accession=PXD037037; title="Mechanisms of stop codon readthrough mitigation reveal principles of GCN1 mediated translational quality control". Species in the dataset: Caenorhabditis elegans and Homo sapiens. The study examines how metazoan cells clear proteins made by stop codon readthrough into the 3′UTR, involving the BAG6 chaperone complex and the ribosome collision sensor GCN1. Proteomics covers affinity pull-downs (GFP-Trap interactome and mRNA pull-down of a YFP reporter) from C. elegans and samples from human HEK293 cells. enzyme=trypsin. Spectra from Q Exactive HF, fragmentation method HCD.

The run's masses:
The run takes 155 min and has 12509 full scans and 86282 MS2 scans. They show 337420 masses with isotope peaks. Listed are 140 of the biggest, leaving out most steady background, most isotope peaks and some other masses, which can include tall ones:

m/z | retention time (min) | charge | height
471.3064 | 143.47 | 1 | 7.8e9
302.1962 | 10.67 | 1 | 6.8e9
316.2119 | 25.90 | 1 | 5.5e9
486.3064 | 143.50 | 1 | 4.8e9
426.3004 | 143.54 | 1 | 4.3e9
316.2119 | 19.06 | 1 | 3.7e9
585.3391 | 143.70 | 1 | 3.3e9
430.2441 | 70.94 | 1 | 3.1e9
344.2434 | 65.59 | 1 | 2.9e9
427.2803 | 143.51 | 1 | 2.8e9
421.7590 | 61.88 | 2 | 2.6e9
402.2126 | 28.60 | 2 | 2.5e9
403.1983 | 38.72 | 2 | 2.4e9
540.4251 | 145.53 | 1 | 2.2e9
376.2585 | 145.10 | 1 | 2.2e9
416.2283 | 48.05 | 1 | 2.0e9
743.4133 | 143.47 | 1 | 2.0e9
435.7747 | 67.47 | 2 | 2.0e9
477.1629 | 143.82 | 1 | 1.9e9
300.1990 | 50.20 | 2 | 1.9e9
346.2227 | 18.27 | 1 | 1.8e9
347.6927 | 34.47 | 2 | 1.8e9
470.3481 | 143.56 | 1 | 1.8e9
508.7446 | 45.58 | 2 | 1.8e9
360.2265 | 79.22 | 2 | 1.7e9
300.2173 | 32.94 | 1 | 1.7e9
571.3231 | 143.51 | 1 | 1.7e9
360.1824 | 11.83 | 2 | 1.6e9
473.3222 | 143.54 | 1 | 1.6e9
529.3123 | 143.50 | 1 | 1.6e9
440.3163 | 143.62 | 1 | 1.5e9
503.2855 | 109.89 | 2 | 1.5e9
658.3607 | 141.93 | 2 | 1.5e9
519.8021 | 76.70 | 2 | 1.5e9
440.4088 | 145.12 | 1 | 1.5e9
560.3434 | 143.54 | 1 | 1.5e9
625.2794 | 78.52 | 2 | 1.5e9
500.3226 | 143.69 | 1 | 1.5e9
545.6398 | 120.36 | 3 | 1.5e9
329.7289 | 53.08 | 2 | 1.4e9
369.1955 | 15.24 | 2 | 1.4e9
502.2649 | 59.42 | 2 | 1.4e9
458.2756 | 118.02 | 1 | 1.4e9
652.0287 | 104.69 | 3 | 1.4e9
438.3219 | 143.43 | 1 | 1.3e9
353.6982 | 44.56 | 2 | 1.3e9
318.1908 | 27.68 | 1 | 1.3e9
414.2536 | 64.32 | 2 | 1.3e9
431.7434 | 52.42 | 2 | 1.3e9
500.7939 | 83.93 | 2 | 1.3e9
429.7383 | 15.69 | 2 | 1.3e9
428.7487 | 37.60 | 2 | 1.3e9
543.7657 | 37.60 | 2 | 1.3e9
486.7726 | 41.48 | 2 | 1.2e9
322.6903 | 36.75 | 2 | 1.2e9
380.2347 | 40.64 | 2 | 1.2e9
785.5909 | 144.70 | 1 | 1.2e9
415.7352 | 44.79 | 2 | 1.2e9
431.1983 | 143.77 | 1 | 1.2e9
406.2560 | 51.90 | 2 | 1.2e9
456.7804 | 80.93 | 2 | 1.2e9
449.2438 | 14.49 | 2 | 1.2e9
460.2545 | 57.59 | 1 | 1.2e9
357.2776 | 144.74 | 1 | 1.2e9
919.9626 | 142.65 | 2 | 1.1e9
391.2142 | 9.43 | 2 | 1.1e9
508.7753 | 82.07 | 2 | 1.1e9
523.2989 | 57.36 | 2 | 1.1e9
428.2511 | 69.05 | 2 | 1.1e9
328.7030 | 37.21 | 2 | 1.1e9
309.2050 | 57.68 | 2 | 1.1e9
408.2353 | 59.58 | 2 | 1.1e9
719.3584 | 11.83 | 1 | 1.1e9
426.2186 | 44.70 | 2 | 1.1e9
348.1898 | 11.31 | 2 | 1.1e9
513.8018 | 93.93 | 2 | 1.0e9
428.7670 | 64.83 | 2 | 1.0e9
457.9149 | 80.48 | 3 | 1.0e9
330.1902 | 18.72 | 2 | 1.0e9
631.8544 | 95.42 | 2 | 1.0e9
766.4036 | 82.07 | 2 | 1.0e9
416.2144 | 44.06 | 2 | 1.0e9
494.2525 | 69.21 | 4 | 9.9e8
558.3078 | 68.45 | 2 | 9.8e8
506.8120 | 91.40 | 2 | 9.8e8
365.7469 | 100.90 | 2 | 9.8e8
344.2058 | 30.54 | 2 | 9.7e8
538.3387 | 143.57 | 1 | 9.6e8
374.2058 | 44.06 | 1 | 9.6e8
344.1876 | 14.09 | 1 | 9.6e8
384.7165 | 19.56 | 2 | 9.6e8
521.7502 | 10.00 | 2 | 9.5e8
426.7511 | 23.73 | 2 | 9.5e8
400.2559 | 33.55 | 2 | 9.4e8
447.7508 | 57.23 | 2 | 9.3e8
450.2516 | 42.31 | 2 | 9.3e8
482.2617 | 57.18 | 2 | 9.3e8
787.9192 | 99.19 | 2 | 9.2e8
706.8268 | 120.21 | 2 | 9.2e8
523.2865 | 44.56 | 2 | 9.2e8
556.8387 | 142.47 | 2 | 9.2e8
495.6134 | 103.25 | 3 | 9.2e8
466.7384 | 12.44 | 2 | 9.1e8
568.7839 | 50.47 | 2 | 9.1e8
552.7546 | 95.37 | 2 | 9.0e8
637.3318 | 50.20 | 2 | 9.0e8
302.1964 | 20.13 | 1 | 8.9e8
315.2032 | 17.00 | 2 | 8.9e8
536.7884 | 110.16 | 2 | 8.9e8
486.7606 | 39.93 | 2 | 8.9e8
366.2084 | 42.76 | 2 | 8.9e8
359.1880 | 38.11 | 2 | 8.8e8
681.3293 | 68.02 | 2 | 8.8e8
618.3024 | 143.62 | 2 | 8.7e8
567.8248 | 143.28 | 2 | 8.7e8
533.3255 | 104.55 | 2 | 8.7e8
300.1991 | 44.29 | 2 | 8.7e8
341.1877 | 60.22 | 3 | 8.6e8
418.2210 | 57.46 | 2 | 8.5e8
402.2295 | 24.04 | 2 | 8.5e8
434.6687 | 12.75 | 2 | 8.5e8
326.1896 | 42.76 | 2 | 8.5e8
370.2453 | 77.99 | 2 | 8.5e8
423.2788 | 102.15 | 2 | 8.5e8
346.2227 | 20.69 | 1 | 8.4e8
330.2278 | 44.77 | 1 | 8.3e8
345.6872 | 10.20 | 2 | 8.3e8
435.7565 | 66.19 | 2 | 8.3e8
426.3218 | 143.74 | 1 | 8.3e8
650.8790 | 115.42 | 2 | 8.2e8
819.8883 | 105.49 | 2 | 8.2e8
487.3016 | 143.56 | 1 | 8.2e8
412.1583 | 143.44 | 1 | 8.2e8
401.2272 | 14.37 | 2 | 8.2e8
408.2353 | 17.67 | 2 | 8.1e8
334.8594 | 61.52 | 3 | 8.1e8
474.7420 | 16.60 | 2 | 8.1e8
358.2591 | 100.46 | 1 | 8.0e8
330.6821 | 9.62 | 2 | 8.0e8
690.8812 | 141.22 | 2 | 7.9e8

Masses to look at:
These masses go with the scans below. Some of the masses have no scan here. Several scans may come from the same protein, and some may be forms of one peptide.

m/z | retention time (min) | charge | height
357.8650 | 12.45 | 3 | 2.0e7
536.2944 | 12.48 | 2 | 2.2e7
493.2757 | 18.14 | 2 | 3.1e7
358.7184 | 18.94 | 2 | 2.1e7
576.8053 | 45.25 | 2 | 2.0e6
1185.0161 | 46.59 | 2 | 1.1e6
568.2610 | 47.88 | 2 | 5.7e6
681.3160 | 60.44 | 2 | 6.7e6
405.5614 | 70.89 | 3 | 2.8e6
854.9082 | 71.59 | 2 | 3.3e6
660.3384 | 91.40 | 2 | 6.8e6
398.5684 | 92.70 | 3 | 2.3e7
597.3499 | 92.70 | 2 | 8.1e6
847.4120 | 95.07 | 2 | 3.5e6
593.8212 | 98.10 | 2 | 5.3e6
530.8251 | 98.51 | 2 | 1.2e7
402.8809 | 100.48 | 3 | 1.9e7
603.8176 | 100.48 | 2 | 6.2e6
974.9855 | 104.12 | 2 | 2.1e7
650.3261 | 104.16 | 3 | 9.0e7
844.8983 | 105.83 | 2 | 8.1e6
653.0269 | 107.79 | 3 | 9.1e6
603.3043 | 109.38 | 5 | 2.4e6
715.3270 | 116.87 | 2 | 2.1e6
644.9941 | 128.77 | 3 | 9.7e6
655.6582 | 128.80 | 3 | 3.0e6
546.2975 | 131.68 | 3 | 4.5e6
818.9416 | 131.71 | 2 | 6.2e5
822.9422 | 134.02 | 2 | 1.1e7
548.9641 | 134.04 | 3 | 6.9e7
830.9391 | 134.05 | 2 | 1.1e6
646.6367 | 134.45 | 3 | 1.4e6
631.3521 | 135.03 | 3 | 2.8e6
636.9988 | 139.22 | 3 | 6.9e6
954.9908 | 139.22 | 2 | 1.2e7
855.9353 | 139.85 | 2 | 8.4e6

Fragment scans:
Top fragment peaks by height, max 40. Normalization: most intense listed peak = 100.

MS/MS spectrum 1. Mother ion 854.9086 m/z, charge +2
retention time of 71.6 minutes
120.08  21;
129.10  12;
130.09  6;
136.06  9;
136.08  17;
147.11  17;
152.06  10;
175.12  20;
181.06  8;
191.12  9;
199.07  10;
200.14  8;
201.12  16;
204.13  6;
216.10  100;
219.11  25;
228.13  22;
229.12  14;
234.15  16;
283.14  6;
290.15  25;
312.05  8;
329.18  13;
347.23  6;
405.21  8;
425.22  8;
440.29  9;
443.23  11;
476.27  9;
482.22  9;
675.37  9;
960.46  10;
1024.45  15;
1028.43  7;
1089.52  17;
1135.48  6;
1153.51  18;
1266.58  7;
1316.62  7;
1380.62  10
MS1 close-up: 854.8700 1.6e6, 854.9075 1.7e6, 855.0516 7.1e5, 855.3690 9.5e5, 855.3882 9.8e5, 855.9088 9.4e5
Candidates, best first: {"SQINIESM(+15.99)DAQEISK": 0.99}
Source protein: DnaJ homolog subfamily C member 10 (dnj-27, Q9XWE1)
Fragment assignments: b2 (216.10); int IN (228.13); y10 (1153.51); y1 (147.11); y2 (234.15); int IS (201.12); y9 (1024.45); b3 (329.18); y1-H2O (129.10); b4 (443.23); y9-CH4SO (960.46); b2-NH3 (199.07); y12 (1380.62); y6 (675.37); y4 (476.27); b4-H2O (425.22); int IN-CO (200.14); y11 (1266.58); y1-NH3 (130.09); y10-H2O (1135.48); y3 (347.23)

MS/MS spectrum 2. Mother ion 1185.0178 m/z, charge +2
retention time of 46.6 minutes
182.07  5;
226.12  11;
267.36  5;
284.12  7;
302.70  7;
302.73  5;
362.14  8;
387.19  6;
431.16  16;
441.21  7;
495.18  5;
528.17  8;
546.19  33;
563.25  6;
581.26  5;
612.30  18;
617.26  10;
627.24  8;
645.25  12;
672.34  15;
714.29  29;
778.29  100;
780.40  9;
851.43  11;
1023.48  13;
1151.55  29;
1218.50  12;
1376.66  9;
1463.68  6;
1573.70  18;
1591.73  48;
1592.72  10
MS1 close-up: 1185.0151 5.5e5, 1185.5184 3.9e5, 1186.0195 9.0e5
Candidates, best first: {"KEEPQPAAGDQPQSQPGEM(+15.99)DVD": 0.90}
Source protein: Heat shock protein 110 (hsp-110, Q05036)
Fragment assignments: y7 (778.29); b15 (1591.73); int PGEM(+15.99)D (546.19); y7-CH4SO (714.29); b5 (612.30); int PGEM(+15.99) (431.16); b10 (1023.48); y11 (1218.50); b8 (851.43); int PQ (226.12); b7 (780.40); b13 (1376.66); int M(+15.99)DV (362.14); int QPQS (441.21); int PGE (284.12); b14 (1463.68); b3 (387.19); y4 (495.18)

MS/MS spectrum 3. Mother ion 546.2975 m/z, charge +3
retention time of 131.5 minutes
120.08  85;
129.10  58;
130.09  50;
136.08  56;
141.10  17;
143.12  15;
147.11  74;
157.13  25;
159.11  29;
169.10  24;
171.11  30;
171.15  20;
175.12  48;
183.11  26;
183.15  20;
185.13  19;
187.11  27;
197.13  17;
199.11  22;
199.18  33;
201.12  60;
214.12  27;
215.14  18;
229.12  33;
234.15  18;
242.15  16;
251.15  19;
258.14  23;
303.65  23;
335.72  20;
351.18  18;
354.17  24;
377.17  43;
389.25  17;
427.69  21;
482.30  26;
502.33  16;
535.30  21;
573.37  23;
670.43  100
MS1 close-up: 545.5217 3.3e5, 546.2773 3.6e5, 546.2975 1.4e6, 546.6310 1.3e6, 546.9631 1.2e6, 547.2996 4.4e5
Candidates, best first: {"TPEELHM(+15.99)LPAITLR": 0.99}
Source protein: Transmembrane protein (tag-280, Q9U3J2)
Fragment assignments: y6 (670.43); y1 (175.12); a2 (171.11); b6 2+ (354.17); y5 (573.37); b2 (199.11); b7 2+ (427.69); y6 2+ (335.72); y3 (389.25)

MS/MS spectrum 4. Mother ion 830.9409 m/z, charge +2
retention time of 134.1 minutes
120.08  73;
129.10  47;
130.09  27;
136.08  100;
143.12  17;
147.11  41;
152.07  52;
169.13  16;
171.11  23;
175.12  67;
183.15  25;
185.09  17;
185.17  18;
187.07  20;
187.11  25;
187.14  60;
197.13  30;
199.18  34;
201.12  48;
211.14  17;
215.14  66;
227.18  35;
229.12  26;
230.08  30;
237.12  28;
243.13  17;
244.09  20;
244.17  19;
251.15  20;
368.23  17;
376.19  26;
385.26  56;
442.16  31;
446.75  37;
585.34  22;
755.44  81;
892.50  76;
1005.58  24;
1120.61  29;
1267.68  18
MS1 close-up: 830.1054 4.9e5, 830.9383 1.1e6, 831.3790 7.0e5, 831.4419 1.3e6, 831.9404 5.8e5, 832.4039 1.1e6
Candidates, best first: none found

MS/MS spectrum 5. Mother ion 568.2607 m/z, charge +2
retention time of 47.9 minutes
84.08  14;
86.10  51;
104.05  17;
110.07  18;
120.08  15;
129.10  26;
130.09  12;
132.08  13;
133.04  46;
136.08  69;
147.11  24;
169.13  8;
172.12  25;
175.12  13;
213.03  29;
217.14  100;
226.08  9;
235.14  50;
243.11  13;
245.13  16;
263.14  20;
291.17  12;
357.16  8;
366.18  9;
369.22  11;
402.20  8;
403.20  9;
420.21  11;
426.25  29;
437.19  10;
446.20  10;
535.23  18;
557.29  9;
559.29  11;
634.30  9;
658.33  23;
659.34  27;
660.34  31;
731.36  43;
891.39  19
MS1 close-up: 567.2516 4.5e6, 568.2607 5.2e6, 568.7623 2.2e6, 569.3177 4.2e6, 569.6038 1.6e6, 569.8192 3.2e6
Candidates, best first: {"MIC(+57.02)PVDESGK": 0.99}
Source protein: Isoleucine--tRNA ligase, cytoplasmic (iars-1, Q21926)
Fragment assignments: a2 (217.14); imm. L/I (86.10); imm. C(cam) (133.04); y7 (731.36); y1-H2O (129.10); y1 (147.11); y8 (891.39); y5 (535.23); imm. M (104.05); b2 (245.13); imm. K-NH3 (84.08); y3 (291.17); y1-NH3 (130.09); y4 (420.21); y8 2+ (446.20); y8-H2O 2+ (437.19); y7 2+ (366.18); y6 (634.30); int C(+57.02)PV (357.16); y4-H2O (402.20)

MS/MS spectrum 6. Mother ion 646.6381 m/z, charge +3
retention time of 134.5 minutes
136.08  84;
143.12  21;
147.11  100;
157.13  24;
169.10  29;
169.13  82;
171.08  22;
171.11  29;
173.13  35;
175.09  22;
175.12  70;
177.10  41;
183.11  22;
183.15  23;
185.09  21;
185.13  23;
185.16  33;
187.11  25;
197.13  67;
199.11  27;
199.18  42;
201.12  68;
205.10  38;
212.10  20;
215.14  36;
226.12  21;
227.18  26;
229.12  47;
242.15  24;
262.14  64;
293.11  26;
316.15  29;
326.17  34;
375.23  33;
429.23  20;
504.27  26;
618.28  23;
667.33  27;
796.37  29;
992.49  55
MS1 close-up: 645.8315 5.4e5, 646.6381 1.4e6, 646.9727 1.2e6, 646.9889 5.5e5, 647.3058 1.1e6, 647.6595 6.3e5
Candidates, best first: {"FGW(+31.99)DTHGLPVEYEIDK": 0.80}
Source protein: Isoleucine--tRNA ligase, cytoplasmic (iars-1, Q21926), if the peptide is right
Fragment assignments: y1 (147.11); imm. Y (136.08); y2 (262.14); y8 (992.49); a2 (177.10); b2 (205.10); int PVE (326.17); y3 (375.23); y6 (796.37); y5 (667.33); y4 (504.27); int PVEYE (618.28)

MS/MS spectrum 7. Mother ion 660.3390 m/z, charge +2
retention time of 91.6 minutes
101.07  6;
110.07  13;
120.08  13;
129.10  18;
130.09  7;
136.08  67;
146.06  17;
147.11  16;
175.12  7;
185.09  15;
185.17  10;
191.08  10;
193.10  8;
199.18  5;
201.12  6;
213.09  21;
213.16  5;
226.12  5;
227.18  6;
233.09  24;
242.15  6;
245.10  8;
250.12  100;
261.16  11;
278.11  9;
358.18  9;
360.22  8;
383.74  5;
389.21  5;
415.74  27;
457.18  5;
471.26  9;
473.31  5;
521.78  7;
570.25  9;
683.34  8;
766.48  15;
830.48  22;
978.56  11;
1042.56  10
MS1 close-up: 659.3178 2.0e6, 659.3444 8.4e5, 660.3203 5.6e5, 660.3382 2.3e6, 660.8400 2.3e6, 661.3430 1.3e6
Candidates, best first: {"NYPDPM(+15.99)LIVNK": 0.99}
Source protein: Isoleucine--tRNA ligase, cytoplasmic (iars-1, Q21926)
Fragment assignments: a2 (250.12); imm. Y (136.08); y7 2+ (415.74); y7 (830.48); int PD (213.09); y1-H2O (129.10); y1 (147.11); y7-CH4SO (766.48); int PD-CO (185.09); y2 (261.16); y9-CH4SO (978.56); y9 (1042.56); int IV-CO (185.17); int PM(+15.99)L (358.18); int PM(+15.99)LI (471.26); b2 (278.11); y3 (360.22); int PDPM(+15.99)LI (683.34); int PM(+15.99) (245.10); y9 2+ (521.78); y1-NH3 (130.09); int LI (227.18); int PDPM(+15.99) (457.18); int LI-CO (199.18); int IV (213.16); y7-CH4SO 2+ (383.74)

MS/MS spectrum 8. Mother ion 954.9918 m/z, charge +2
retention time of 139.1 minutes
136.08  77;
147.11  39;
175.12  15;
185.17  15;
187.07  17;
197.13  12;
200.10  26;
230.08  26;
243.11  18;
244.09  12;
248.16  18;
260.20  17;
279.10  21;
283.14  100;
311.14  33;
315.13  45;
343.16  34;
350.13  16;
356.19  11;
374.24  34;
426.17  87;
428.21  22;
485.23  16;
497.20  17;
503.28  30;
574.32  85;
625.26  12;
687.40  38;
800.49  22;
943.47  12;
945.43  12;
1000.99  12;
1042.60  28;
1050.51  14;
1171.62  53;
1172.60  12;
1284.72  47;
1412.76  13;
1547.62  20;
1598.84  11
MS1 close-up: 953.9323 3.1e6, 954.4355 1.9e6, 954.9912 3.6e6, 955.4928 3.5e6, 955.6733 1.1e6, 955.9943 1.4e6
Candidates, best first: {"FYDAQLENQLIAENLK": 0.99}
Source protein: Transmembrane protein (tag-280, Q9U3J2)
Fragment assignments: a2 (283.14); b3 (426.17); y5 (574.32); imm. Y (136.08); y10 (1171.62); y11 (1284.72); int DAQ (315.13); y1 (147.11); y6 (687.40); y3 (374.24); b2 (311.14); y4 (503.28); y9 (1042.60); int AQ (200.10); y7 (800.49); int DAQL (428.21); int YD (279.10); int NQ (243.11); int DA (187.07); b4 (497.20); y2 (260.20); int YDA (350.13); y12 (1412.76); int EN (244.09); b5 (625.26); y14 (1598.84); int NQL (356.19)

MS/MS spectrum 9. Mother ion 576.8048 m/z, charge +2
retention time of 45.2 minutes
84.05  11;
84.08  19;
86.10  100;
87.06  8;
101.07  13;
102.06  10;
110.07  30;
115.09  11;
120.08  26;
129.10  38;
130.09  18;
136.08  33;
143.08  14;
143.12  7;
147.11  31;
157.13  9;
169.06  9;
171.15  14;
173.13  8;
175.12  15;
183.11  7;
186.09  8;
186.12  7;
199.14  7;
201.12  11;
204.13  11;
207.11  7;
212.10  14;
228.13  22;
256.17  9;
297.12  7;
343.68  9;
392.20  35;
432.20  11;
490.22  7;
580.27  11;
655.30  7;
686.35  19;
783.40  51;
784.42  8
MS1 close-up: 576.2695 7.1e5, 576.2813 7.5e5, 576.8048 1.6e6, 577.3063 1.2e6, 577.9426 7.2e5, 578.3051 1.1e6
Candidates, best first: {"AAINPPVNGN(+0.98)GK": 0.65, "AAINPPVN(+0.98)GNGK": 0.35}
Localization is not certain.
Source protein: Glutathione S-transferase P (gst-1, P10299)
Fragment assignments (top candidate): imm. L/I (86.10); y8 (783.40); y1-H2O (129.10); y8 2+ (392.20); y1 (147.11); int IN (228.13); y7 (686.35); imm. K-NH3 (84.08); y1-NH3 (130.09); int NP (212.10); b2 (143.08); y2 (204.13); int PPVNGN(+0.98) (580.27); a2 (115.09); b3 (256.17); y7 2+ (343.68); imm. N (87.06); y5 (490.22); y2-H2O (186.12)

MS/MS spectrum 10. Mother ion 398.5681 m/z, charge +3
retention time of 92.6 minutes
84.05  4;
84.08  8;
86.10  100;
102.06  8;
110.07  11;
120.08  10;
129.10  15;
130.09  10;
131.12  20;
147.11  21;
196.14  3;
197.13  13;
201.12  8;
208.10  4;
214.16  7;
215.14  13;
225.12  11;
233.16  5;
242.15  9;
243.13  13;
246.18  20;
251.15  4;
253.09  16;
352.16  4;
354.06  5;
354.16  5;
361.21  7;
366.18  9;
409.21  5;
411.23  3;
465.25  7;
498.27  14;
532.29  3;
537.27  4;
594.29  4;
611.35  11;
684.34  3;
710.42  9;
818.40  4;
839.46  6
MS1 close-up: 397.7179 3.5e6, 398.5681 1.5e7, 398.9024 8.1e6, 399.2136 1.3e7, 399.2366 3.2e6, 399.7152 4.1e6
Candidates, best first: {"LQLEVLHDVK": 0.99}
Source protein: GDP-Man:Man(3)GlcNAc(2)-PP-Dol alpha-1,2-mannosyltransferase (algn-11, P53993)
Fragment assignments: imm. L/I (86.10); y1 (147.11); y2 (246.18); int HD (253.09); y1-H2O (129.10); y4 (498.27); int LE (243.13); int LE-CO (215.14); y5 (611.35); imm. H (110.07); b2-NH3 (225.12); y1-NH3 (130.09); b2 (242.15); int LHD (366.18); y6 (710.42); imm. K-NH3 (84.08); imm. E (102.06); y3 (361.21); int VLHD (465.25); a2 (214.16); y7 (839.46); int HDV (352.16); imm. E-H2O (84.05); int LH (251.15); y9-NH3 2+ (532.29); y7-H2O 2+ (411.23)

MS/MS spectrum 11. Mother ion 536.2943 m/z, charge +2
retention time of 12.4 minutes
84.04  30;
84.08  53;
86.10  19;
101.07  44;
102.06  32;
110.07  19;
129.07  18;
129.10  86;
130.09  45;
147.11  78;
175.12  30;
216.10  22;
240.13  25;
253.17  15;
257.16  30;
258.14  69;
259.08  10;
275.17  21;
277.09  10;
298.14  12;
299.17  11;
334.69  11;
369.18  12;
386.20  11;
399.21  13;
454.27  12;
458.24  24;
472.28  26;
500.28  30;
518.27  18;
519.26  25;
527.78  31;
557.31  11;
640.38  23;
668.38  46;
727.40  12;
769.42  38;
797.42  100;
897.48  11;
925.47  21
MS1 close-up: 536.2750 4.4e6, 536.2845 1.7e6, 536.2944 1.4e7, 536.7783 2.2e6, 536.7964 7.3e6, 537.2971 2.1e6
Candidates, best first: {"LRETPAEQK": 0.85}
Fragment assignments: b7 (797.42); y1-H2O (129.10); y1 (147.11); y2-NH3 (258.14); imm. K-NH3 (84.08); b6 (668.38); y1-NH3 (130.09); imm. Q (101.07); a7 (769.42); imm. E (102.06); p-NH3 2+ (527.78); imm. E-H2O (84.04); y2-H2O (257.16); b4 (500.28); a6 (640.38); b8 (925.47); y2 (275.17); imm. L/I (86.10); b2-NH3 (253.17); b7 2+ (399.21); int PAE (298.14); y3-H2O (386.20); b6 2+ (334.69); b5 2+ (299.17); a8 (897.48)

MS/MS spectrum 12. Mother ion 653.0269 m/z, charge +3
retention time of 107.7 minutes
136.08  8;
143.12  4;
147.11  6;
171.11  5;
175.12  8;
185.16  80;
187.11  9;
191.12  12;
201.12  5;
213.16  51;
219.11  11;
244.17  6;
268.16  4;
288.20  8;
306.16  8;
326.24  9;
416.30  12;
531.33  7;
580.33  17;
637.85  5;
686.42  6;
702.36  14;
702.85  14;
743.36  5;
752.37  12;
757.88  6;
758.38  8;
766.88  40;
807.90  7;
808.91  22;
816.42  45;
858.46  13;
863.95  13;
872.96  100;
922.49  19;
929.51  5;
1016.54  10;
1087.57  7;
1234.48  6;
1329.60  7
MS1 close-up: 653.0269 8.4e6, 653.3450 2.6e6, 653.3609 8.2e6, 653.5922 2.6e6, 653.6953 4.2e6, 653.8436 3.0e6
Candidates, best first: {"IVLVEEDLERTEDRLK": 0.99}
Source protein: Tropomyosin isoforms c/e (lev-11, Q27249)
Fragment assignments: y14 2+ (872.96); a2 (185.16); b2 (213.16); y13 2+ (816.42); y12 2+ (766.88); y15 2+ (922.49); y9 2+ (580.33); y11 2+ (702.36); y14-H2O 2+ (863.95); y3 (416.30); b3 (326.24); y12-NH3 2+ (758.38); y13-NH3 2+ (807.90); y4 (531.33); y12-H2O 2+ (757.88); y1 (147.11)
Looks chimeric with: AFASAGDGLVELR, 2+, precursor 653.35. Ions: y1 (175.12); b2 (219.11); y2 (288.20); y6 (686.42); y8 (858.46); y9 (929.51); y10 (1016.54); y11 (1087.57)

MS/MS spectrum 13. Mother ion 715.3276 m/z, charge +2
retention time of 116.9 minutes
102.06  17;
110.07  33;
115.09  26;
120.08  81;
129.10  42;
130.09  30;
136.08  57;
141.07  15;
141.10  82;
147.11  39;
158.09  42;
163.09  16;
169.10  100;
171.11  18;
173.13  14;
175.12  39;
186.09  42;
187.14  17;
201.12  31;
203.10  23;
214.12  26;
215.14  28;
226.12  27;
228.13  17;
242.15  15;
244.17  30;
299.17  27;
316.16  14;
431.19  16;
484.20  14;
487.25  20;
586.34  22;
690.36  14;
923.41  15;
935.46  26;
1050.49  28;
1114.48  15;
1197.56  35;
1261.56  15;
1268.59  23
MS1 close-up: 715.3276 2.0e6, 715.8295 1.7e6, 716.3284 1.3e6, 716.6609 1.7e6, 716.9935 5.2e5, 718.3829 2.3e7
Candidates, best first: {"PAFDSFDQSIM(+15.99)R": 0.45}
Source protein: Heat shock protein 110 (hsp-110, Q05036), if the peptide is right
Fragment assignments: b2 (169.10); a2 (141.10); imm. F (120.08); y1-NH3 (158.09); y1 (175.12); y10-CH4SO (1197.56); y9-CH4SO (1050.49); y8-CH4SO (935.46); y11-CH4SO (1268.59); b4 (431.19); y10 (1261.56); y9 (1114.48); b3 (316.16)

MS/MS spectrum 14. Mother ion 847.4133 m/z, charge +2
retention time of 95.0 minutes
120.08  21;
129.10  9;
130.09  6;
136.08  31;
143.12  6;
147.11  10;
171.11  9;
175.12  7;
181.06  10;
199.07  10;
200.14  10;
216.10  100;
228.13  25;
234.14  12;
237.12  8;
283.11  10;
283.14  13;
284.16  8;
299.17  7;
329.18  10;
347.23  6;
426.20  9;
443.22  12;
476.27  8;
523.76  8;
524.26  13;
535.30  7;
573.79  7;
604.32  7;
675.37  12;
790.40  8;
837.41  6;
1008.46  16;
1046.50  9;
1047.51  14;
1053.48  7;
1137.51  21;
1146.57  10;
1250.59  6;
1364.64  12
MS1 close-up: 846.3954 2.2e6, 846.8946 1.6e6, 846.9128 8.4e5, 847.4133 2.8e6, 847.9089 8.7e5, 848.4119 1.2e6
Candidates, best first: {"SQINIESMDAQEISK at M+1": 0.99}
Source protein: DnaJ homolog subfamily C member 10 (dnj-27, Q9XWE1)
Fragment assignments: b2 (216.10); int IN (228.13); y10 (1137.51); y9 (1008.46); y2 (234.14); y12 (1364.64); b4 (443.22); y6 (675.37); y1 (147.11); b3 (329.18); b2-NH3 (199.07); int IN-CO (200.14); y1-H2O (129.10); b4-NH3 (426.20); y7 (790.40); y4 (476.27); y5 (604.32); y3 (347.23); y1-NH3 (130.09); y11 (1250.59)

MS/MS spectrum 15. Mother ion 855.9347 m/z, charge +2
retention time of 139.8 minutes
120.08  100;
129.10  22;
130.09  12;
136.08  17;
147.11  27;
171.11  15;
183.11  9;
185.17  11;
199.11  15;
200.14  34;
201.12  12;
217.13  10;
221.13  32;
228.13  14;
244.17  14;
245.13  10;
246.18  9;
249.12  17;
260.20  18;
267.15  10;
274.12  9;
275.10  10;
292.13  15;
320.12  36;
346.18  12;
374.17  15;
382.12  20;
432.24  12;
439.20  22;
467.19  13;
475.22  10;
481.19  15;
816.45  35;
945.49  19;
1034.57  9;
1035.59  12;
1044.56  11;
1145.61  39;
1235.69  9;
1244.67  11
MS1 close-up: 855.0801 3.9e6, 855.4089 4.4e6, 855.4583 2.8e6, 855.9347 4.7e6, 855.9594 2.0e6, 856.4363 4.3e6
Candidates, best first: {"N(+0.98)GFFVTVEPSVTTSPK": 0.95}
Source protein: GyrI-like small molecule binding domain-containing protein (CELE_T24H7.9, Q7JPE4)
Fragment assignments: imm. F (120.08); y11 (1145.61); b3 (320.12); y8 (816.45); y1 (147.11); a4 (439.20); y1-H2O (129.10); y9 (945.49); a3 (292.13); y2 (244.17); b4 (467.19); y1-NH3 (130.09); y4 (432.24); int VT (201.12); y12 (1244.67); y10 (1044.56); int VT-H2O (183.11)

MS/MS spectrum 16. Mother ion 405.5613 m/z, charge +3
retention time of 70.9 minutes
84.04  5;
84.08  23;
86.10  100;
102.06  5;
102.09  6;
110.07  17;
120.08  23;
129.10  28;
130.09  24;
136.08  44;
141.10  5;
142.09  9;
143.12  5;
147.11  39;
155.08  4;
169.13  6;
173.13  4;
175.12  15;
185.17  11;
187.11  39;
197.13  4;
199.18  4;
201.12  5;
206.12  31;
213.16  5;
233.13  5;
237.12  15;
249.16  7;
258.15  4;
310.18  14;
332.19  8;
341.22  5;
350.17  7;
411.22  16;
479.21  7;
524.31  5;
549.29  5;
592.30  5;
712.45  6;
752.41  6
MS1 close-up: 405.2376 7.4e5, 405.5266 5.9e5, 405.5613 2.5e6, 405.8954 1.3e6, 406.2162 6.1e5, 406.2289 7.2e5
Candidates, best first: {"LYK(+58.01)EVITYK": 0.70}
Source protein: Small ribosomal subunit protein eS25 (rps-25, P52821), if the peptide is right
Fragment assignments: imm. L/I (86.10); imm. Y (136.08); y1 (147.11); y3 2+ (206.12); y1-H2O (129.10); y1-NH3 (130.09); imm. K-NH3 (84.08); y3 (411.22); y2 (310.18); int VI-CO (185.17); a2 (249.16); int YK(+58.01)E (479.21); int YK(+58.01) (350.17); y6 (752.41); imm. E-H2O (84.04); b4 (592.30); y4 (524.31); int VI (213.16); imm. E (102.06)

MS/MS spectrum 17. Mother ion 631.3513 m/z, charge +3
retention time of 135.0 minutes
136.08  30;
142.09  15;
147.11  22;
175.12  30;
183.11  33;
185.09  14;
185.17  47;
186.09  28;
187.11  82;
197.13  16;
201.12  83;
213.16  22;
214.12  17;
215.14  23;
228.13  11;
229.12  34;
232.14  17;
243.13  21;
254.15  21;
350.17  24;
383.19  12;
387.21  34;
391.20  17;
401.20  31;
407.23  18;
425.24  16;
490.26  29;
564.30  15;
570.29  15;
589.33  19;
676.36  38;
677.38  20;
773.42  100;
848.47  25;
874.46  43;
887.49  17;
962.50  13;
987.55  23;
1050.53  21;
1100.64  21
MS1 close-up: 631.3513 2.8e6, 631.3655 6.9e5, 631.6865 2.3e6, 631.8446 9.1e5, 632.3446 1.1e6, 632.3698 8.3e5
Candidates, best first: {"EVITYK(+58.01)LITPSVVSER": 0.70}
Source protein: Small ribosomal subunit protein eS25 (rps-25, P52821), if the peptide is right
Fragment assignments: y7 (773.42); a2 (201.12); int SV (187.11); int VI-CO (185.17); y8 (874.46); y6 (676.36); b2 (229.12); y7 2+ (387.21); imm. Y (136.08); y1 (175.12); y4 (490.26); int YK(+58.01) (350.17); y9 (987.55); int IT (215.14); int VI (213.16); y10 (1100.64); y5 (589.33); b7-H2O (887.49); y3 (391.20); b4-H2O (425.24); int IT-H2O (197.13); int ITYK(+58.01) (564.30); int PS (185.09)

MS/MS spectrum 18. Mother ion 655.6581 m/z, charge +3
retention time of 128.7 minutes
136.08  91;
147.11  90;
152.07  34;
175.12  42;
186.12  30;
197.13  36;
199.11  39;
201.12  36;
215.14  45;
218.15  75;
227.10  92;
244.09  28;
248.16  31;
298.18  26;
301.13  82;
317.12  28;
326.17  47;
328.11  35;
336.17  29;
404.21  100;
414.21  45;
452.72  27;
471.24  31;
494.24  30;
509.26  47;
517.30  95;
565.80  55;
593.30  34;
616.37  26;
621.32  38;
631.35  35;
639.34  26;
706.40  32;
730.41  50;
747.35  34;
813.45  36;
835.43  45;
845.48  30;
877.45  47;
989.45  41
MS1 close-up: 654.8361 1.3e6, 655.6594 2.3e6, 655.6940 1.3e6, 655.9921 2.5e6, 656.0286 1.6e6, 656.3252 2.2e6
Candidates, best first: {"YHLGP(+15.99)YQNVM(+15.99)NVIGEAK": 0.75}
Source protein: GyrI-like small molecule binding domain-containing protein (CELE_T24H7.9, Q7JPE4), if the peptide is right
Fragment assignments: y4 (404.21); y5 (517.30); imm. Y (136.08); y1 (147.11); b2 (301.13); y2 (218.15); y7 (730.41); y8 (877.45); b3 (414.21); b8 (989.45); y2-NH3 (201.12); y8-CH4SO (813.45); b6 (747.35); b4 (471.24); y6 (616.37)

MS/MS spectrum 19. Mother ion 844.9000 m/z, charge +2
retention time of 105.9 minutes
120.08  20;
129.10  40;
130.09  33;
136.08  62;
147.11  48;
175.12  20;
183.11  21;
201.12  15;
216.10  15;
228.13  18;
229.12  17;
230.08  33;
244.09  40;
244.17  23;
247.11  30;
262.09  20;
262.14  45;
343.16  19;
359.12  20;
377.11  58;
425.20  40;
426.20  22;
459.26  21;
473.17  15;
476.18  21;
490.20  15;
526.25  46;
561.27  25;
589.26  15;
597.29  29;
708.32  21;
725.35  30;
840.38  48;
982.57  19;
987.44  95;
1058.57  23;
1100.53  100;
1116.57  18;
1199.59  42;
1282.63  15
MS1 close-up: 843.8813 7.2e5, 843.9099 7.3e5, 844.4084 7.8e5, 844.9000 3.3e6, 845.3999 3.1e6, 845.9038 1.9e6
Candidates, best first: {"LN(+0.98)NM(+15.99)VLFDQATYDK": 0.80, "LNN(+0.98)M(+15.99)VLFDQATYDK": 0.20}
Localization is not certain.
Source protein: Small ribosomal subunit protein eS25 (rps-25, P52821)
Fragment assignments (top candidate): y9 (1100.53); y8 (987.44); imm. Y (136.08); int N(+0.98)NM(+15.99) (377.11); y1 (147.11); y7 (840.38); y4 (526.25); y2 (262.14); y10 (1199.59); y3 (425.20); int DQ (244.09); y1-H2O (129.10); int N(+0.98)N (230.08); y1-NH3 (130.09); int M(+15.99)V (247.11); y6 (725.35); y5 (597.29); a5 (561.27); b4-CH4SO (426.20); int N(+0.98)NM(+15.99)V (476.18); y6-NH3 (708.32); int NM(+15.99) (262.09); imm. F (120.08); b3 (343.16); b2 (229.12); b4-NH3 (473.17); int DQ-CO (216.10); b5 (589.26); b4 (490.20); a2 (201.12); y11-CH4SO (1282.63)

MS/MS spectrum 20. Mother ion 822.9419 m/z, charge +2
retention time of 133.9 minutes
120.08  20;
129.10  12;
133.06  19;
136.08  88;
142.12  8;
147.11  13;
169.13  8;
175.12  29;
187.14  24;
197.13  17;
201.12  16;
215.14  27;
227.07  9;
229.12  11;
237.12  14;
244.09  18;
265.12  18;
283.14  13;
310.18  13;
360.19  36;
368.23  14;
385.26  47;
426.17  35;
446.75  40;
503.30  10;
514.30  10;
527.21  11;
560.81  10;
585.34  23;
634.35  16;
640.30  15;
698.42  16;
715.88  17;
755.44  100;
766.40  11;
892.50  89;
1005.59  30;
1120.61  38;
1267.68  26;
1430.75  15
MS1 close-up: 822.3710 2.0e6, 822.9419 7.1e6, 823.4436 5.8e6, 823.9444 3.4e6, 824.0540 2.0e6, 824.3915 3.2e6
Candidates, best first: {"LTYFDIHGLAEPIR": 0.99}
Source protein: Glutathione S-transferase P (gst-1, P10299)
Fragment assignments: y7 (755.44); y8 (892.50); imm. Y (136.08); y3 (385.26); y8 2+ (446.75); y10 (1120.61); b3-H2O (360.19); int YFD (426.17); y9 (1005.59); y1 (175.12); b2 (215.14); y11 (1267.68); a2 (187.14); y5 (585.34); imm. F (120.08); int TY (265.12); y12 2+ (715.88); b2-H2O (197.13); y6 (698.42); int DI-CO (201.12); y11 2+ (634.35); b5 (640.30); y12 (1430.75); y3-NH3 (368.23); int TY-CO (237.12); y13 2+ (766.40); int DI (229.12); y4 (514.30); y10 2+ (560.81); y9 2+ (503.30)

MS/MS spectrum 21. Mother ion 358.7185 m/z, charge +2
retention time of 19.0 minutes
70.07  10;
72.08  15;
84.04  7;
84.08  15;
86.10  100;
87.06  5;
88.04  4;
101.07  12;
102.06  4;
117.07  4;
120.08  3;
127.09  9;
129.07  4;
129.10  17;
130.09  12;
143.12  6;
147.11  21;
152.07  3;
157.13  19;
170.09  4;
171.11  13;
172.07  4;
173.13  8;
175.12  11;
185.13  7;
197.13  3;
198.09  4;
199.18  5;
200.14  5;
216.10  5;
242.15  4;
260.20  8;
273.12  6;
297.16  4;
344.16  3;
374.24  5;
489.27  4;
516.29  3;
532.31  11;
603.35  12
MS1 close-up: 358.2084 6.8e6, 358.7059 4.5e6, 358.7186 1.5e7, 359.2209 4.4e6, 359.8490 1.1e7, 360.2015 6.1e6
Candidates, best first: {"LAGSQLK": 0.80}
Source protein: Isoleucine--tRNA ligase, cytoplasmic (iars-1, Q21926), if the peptide is right
Fragment assignments: imm. L/I (86.10); y1 (147.11); a2 (157.13); y1-H2O (129.10); imm. K-NH3 (84.08); y6 (603.35); y1-NH3 (130.09); imm. Q (101.07); y5 (532.31); y2 (260.20); b2 (185.13); imm. Q-NH3 (84.04); int GSQ (273.12); int SQ (216.10); int AG (129.07); int SQ-H2O (198.09); b3 (242.15); int AGSQ (344.16)

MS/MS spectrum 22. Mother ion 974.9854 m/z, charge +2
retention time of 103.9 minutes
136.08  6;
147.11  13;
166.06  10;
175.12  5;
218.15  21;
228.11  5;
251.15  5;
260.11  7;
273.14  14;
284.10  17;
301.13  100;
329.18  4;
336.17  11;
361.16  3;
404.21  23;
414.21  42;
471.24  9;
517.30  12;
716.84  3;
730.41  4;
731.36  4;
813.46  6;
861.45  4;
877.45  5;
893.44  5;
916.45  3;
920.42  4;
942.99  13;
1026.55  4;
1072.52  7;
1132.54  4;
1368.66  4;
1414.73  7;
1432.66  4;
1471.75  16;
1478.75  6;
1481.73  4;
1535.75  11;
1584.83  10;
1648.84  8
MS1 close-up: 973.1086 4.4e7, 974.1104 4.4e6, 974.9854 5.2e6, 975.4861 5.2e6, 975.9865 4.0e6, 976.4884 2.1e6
Candidates, best first: {"YHLGPYQNVM(+15.99)NVIGEAK": 0.99}
Source protein: GyrI-like small molecule binding domain-containing protein (CELE_T24H7.9, Q7JPE4)
Fragment assignments: b2 (301.13); b3 (414.21); y4 (404.21); y2 (218.15); y14-CH4SO (1471.75); a2 (273.14); p-CH4SO 2+ (942.99); y1 (147.11); y5 (517.30); y14 (1535.75); y15-CH4SO (1584.83); b4 (471.24); y15 (1648.84); y13-CH4SO (1414.73); b9 (1072.52); y13 (1478.75); imm. Y (136.08); y8 (877.45); int HL (251.15); y16 2+ (893.44); y3-H2O (329.18); y7 (730.41); b6 (731.36); y10-CH4SO (1026.55); b12-CH4SO (1368.66); b12 (1432.66); b12 2+ (716.84); int NVM(+15.99) (361.16)

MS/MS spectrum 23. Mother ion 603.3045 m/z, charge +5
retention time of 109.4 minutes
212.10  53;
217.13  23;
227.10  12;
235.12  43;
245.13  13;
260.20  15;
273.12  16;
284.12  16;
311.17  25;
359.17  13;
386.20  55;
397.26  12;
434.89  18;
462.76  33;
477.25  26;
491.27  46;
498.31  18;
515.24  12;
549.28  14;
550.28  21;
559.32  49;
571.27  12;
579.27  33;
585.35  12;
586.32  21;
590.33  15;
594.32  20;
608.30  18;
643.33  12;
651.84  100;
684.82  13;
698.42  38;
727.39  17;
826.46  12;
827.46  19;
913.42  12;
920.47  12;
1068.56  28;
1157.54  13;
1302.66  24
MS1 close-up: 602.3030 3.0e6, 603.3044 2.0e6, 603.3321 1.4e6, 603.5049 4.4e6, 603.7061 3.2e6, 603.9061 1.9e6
Candidates, best first: {"SGPFNVEAHYAQPNVVPHNQVHIGSWK": 0.90}
Source protein: Heat shock protein 110 (hsp-110, Q05036)
Fragment assignments: y11 2+ (651.84); y9 (1068.56); y4 (477.25); int PNV (311.17); y11 (1302.66); y11 3+ (434.89); y6 (727.39); y5 (590.33); int PFN (359.17); y7 (826.46); y11-NH3 2+ (643.33)

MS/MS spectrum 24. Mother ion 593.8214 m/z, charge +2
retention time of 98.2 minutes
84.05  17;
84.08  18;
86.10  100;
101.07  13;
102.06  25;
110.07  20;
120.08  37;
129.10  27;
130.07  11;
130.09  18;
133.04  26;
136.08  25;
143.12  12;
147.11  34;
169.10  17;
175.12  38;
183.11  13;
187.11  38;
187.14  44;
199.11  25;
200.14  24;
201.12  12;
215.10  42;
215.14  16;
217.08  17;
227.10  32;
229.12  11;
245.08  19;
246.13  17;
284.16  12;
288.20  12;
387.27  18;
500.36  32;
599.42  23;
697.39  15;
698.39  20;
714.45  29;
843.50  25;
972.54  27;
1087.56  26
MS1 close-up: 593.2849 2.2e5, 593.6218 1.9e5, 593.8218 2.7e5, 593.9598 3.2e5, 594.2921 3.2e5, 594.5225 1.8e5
Candidates, best first: {"VDEEDVIVLR": 0.99}
Source protein: Uncharacterized protein F13C5.5 (F13C5.5, O76565)
Fragment assignments: imm. L/I (86.10); b2 (215.10); y1 (175.12); a2 (187.11); y4 (500.36); y6 (714.45); y8 (972.54); y9 (1087.56); imm. E (102.06); y7 (843.50); y5 (599.42); int DE (245.08); y3 (387.27); int DE-CO (217.08); imm. E-H2O (84.05); y2 (288.20)

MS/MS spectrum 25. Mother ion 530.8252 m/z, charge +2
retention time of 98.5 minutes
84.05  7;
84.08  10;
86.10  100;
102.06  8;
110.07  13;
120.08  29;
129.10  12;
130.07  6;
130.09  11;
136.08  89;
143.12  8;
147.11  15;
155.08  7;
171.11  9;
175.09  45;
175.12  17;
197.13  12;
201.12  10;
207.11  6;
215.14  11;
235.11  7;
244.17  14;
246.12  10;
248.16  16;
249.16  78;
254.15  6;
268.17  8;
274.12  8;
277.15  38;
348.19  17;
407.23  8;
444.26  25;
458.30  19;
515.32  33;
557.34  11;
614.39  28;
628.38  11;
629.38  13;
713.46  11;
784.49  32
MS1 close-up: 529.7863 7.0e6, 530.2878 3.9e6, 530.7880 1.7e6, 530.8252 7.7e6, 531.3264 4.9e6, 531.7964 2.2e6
Candidates, best first: {"LYAVVGPLTK": 0.99}
Source protein: Isoleucine--tRNA ligase, cytoplasmic (iars-1, Q21926)
Fragment assignments: imm. L/I (86.10); imm. Y (136.08); a2 (249.16); b2 (277.15); y5 (515.32); y8 (784.49); y6 (614.39); y4 (458.30); b3 (348.19); y2 (248.16); y1 (147.11); int LT-H2O (197.13); y1-H2O (129.10); int LT (215.14); y7 (713.46); y1-NH3 (130.09); imm. K-NH3 (84.08); int AV (171.11); int AV-CO (143.12); int GPL (268.17); int GP (155.08); int YA (235.11); int VGP (254.15); int YA-CO (207.11)

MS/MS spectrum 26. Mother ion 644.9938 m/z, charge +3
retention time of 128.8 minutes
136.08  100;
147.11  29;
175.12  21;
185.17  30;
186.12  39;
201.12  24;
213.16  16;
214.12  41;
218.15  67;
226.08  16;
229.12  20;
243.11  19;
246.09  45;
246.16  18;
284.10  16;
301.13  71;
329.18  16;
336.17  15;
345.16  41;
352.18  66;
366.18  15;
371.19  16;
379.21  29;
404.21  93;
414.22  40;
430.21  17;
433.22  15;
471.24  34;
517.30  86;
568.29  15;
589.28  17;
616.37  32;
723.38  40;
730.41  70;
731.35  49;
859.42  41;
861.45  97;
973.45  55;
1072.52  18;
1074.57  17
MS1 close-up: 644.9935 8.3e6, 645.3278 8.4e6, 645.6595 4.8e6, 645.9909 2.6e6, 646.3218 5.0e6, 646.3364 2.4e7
Against scan 22, this peptide measures about 16.00 Da lighter. The peaks in common include scan 22's b4, b6, b9, y1, y2, y4, y5 and y7. Moved by the same mass: that scan's y8 to 861.45.
Candidates, best first: {"YHLGPYQNVMNVIGEAK": 0.99}
Source protein: GyrI-like small molecule binding domain-containing protein (CELE_T24H7.9, Q7JPE4)
Fragment assignments: imm. Y (136.08); y8 (861.45); y4 (404.21); y5 (517.30); b2 (301.13); y7 (730.41); y2 (218.15); b8 (973.45); b6 (731.35); int MN (246.09); b7 (859.42); int NVM (345.16); int NV (214.12); b3 (414.22); int NV-CO (186.12); b4 (471.24); y6 (616.37); int VI-CO (185.17); y1 (147.11); y2-NH3 (201.12); int QN (243.11); b9 (1072.52); b7 2+ (430.21); y10 (1074.57); int VI (213.16); y3-H2O (329.18); int IGEA (371.19); b6 2+ (366.18); b5 (568.29)

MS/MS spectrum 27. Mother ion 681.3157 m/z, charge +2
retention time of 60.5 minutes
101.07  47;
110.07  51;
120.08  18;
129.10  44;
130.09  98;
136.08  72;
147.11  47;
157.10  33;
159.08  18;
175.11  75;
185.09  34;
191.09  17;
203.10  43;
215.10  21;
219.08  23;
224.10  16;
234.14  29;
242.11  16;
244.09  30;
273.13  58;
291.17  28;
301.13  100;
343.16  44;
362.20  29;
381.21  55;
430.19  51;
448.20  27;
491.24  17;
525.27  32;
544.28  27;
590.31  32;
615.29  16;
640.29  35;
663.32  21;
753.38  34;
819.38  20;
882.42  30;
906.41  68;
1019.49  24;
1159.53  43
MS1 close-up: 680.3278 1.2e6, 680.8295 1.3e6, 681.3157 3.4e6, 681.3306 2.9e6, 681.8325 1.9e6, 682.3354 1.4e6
Candidates, best first: {"TTGGYEIDYAGSK": 0.99}
Source protein: DnaJ homolog subfamily C member 10 (dnj-27, Q9XWE1)
Fragment assignments: y1-NH3 (130.09); a2 (175.11); imm. Y (136.08); y1 (147.11); y1-H2O (129.10); b2 (203.10); y11 (1159.53); y6 (640.29); b2-H2O (185.09); y7 (753.38); y5 (525.27); y8 (882.42); y2 (234.14); y4 (362.20); y3 (291.17); int TG (159.08); b3-H2O (242.11)

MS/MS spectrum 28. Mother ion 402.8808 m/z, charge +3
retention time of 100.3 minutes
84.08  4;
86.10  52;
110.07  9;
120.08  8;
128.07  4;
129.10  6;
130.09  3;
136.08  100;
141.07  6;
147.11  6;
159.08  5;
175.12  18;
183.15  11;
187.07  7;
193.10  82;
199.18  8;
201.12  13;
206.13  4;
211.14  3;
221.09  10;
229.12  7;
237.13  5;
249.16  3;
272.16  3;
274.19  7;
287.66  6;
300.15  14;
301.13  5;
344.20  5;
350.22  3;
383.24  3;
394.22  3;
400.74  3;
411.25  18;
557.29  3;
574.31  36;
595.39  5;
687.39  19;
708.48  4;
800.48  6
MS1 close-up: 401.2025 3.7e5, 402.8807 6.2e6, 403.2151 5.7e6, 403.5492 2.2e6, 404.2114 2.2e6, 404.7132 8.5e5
Candidates, best first: {"GYADLLYHVR": 0.99}
Source protein: Isoleucine--tRNA ligase, cytoplasmic (iars-1, Q21926)
Fragment assignments: imm. Y (136.08); a2 (193.10); imm. L/I (86.10); y4 (574.31); y5 (687.39); y1 (175.12); y3 (411.25); int ADL (300.15); int DL-CO (201.12); b2 (221.09); imm. H (110.07); int DL (229.12); y2 (274.19); int AD (187.07); y6 (800.48); y4 2+ (287.66); int AD-CO (159.08); y5 2+ (344.20); int HV (237.13); int YH (301.13); y3 2+ (206.13); y3-NH3 (394.22); y6 2+ (400.74); y4-NH3 (557.29)

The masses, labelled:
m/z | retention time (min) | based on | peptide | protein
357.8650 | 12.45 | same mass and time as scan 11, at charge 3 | LRETPAEQK | -
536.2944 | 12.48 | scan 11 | LRETPAEQK | -
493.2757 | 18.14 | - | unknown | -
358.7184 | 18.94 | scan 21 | LAGSQLK (uncertain) | iars-1, if the peptide is right
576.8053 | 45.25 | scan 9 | AAINPPVNGN(+0.98)GK (site uncertain) | gst-1
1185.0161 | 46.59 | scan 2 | KEEPQPAAGDQPQSQPGEM(+15.99)DVD | hsp-110
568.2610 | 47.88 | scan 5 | MIC(+57.02)PVDESGK | iars-1
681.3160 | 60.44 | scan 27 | TTGGYEIDYAGSK | dnj-27
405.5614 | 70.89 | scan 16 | LYK(+58.01)EVITYK (uncertain) | rps-25, if the peptide is right
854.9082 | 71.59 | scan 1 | SQINIESM(+15.99)DAQEISK | dnj-27
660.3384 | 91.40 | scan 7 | NYPDPM(+15.99)LIVNK | iars-1
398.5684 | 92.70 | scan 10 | LQLEVLHDVK | algn-11
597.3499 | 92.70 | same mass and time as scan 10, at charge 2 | LQLEVLHDVK | algn-11
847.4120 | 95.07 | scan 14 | SQINIESMDAQEISK at M+1 | dnj-27
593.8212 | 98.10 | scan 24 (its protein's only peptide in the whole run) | VDEEDVIVLR | F13C5.5 (rests on one peptide)
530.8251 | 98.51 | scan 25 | LYAVVGPLTK | iars-1
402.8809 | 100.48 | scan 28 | GYADLLYHVR | iars-1
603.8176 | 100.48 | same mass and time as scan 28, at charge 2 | GYADLLYHVR | iars-1
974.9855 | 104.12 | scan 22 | YHLGPYQNVM(+15.99)NVIGEAK | GyrI-like small molecule binding domain-containing protein (Q7JPE4)
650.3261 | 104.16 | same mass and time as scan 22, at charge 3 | YHLGPYQNVM(+15.99)NVIGEAK | GyrI-like small molecule binding domain-containing protein (Q7JPE4)
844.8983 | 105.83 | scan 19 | LN(+0.98)NM(+15.99)VLFDQATYDK (site uncertain) | rps-25
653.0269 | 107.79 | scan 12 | IVLVEEDLERTEDRLK | lev-11
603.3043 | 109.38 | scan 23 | SGPFNVEAHYAQPNVVPHNQVHIGSWK | hsp-110
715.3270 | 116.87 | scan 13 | PAFDSFDQSIM(+15.99)R (only a guess) | hsp-110, if the peptide is right
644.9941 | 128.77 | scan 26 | YHLGPYQNVMNVIGEAK | GyrI-like small molecule binding domain-containing protein (Q7JPE4)
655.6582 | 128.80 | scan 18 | YHLGP(+15.99)YQNVM(+15.99)NVIGEAK (uncertain) | GyrI-like small molecule binding domain-containing protein (Q7JPE4), if the peptide is right
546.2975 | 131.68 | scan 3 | TPEELHM(+15.99)LPAITLR | tag-280
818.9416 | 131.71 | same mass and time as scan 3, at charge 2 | TPEELHM(+15.99)LPAITLR | tag-280
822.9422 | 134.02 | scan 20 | LTYFDIHGLAEPIR | gst-1
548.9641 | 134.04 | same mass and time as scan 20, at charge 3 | LTYFDIHGLAEPIR | gst-1
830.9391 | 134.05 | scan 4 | unknown | -
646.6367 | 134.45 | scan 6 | FGW(+31.99)DTHGLPVEYEIDK (uncertain) | iars-1, if the peptide is right
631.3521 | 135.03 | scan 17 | EVITYK(+58.01)LITPSVVSER (uncertain) | rps-25, if the peptide is right
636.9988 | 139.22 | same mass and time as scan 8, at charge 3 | FYDAQLENQLIAENLK | tag-280
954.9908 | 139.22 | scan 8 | FYDAQLENQLIAENLK | tag-280
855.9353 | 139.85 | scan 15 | N(+0.98)GFFVTVEPSVTTSPK | GyrI-like small molecule binding domain-containing protein (Q7JPE4)

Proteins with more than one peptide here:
- Scans 1, 14 and 27: 2 peptides of DnaJ homolog subfamily C member 10 (dnj-27, Q9XWE1). These scans cover residues 310-324 and 411-423 of its 788 residues.
- Scans 2 and 23: 2 peptides of Heat shock protein 110 (hsp-110, Q05036). These scans cover residues 439-465 and 755-776 of its 776 residues. Scan 13 may belong here too.
- Scans 3 and 8: 2 peptides of Transmembrane protein (tag-280, Q9U3J2). These scans cover residues 20-35 and 113-126 of its 137 residues.
- Scans 5, 7, 25 and 28: 4 peptides of Isoleucine--tRNA ligase, cytoplasmic (iars-1, Q21926). These scans cover residues 349-358, 608-618, 715-724 and 1094-1103 of its 1141 residues. Scans 6 and 21 may belong here too.
- Scans 9 and 20: 2 peptides of Glutathione S-transferase P (gst-1, P10299). These scans cover residues 5-18 and 196-207 of its 208 residues.
- Scans 15, 22 and 26: 2 peptides of GyrI-like small molecule binding domain-containing protein (CELE_T24H7.9, Q7JPE4). These scans cover residues 24-39 and 51-67 of its 239 residues. Scan 18 may belong here too.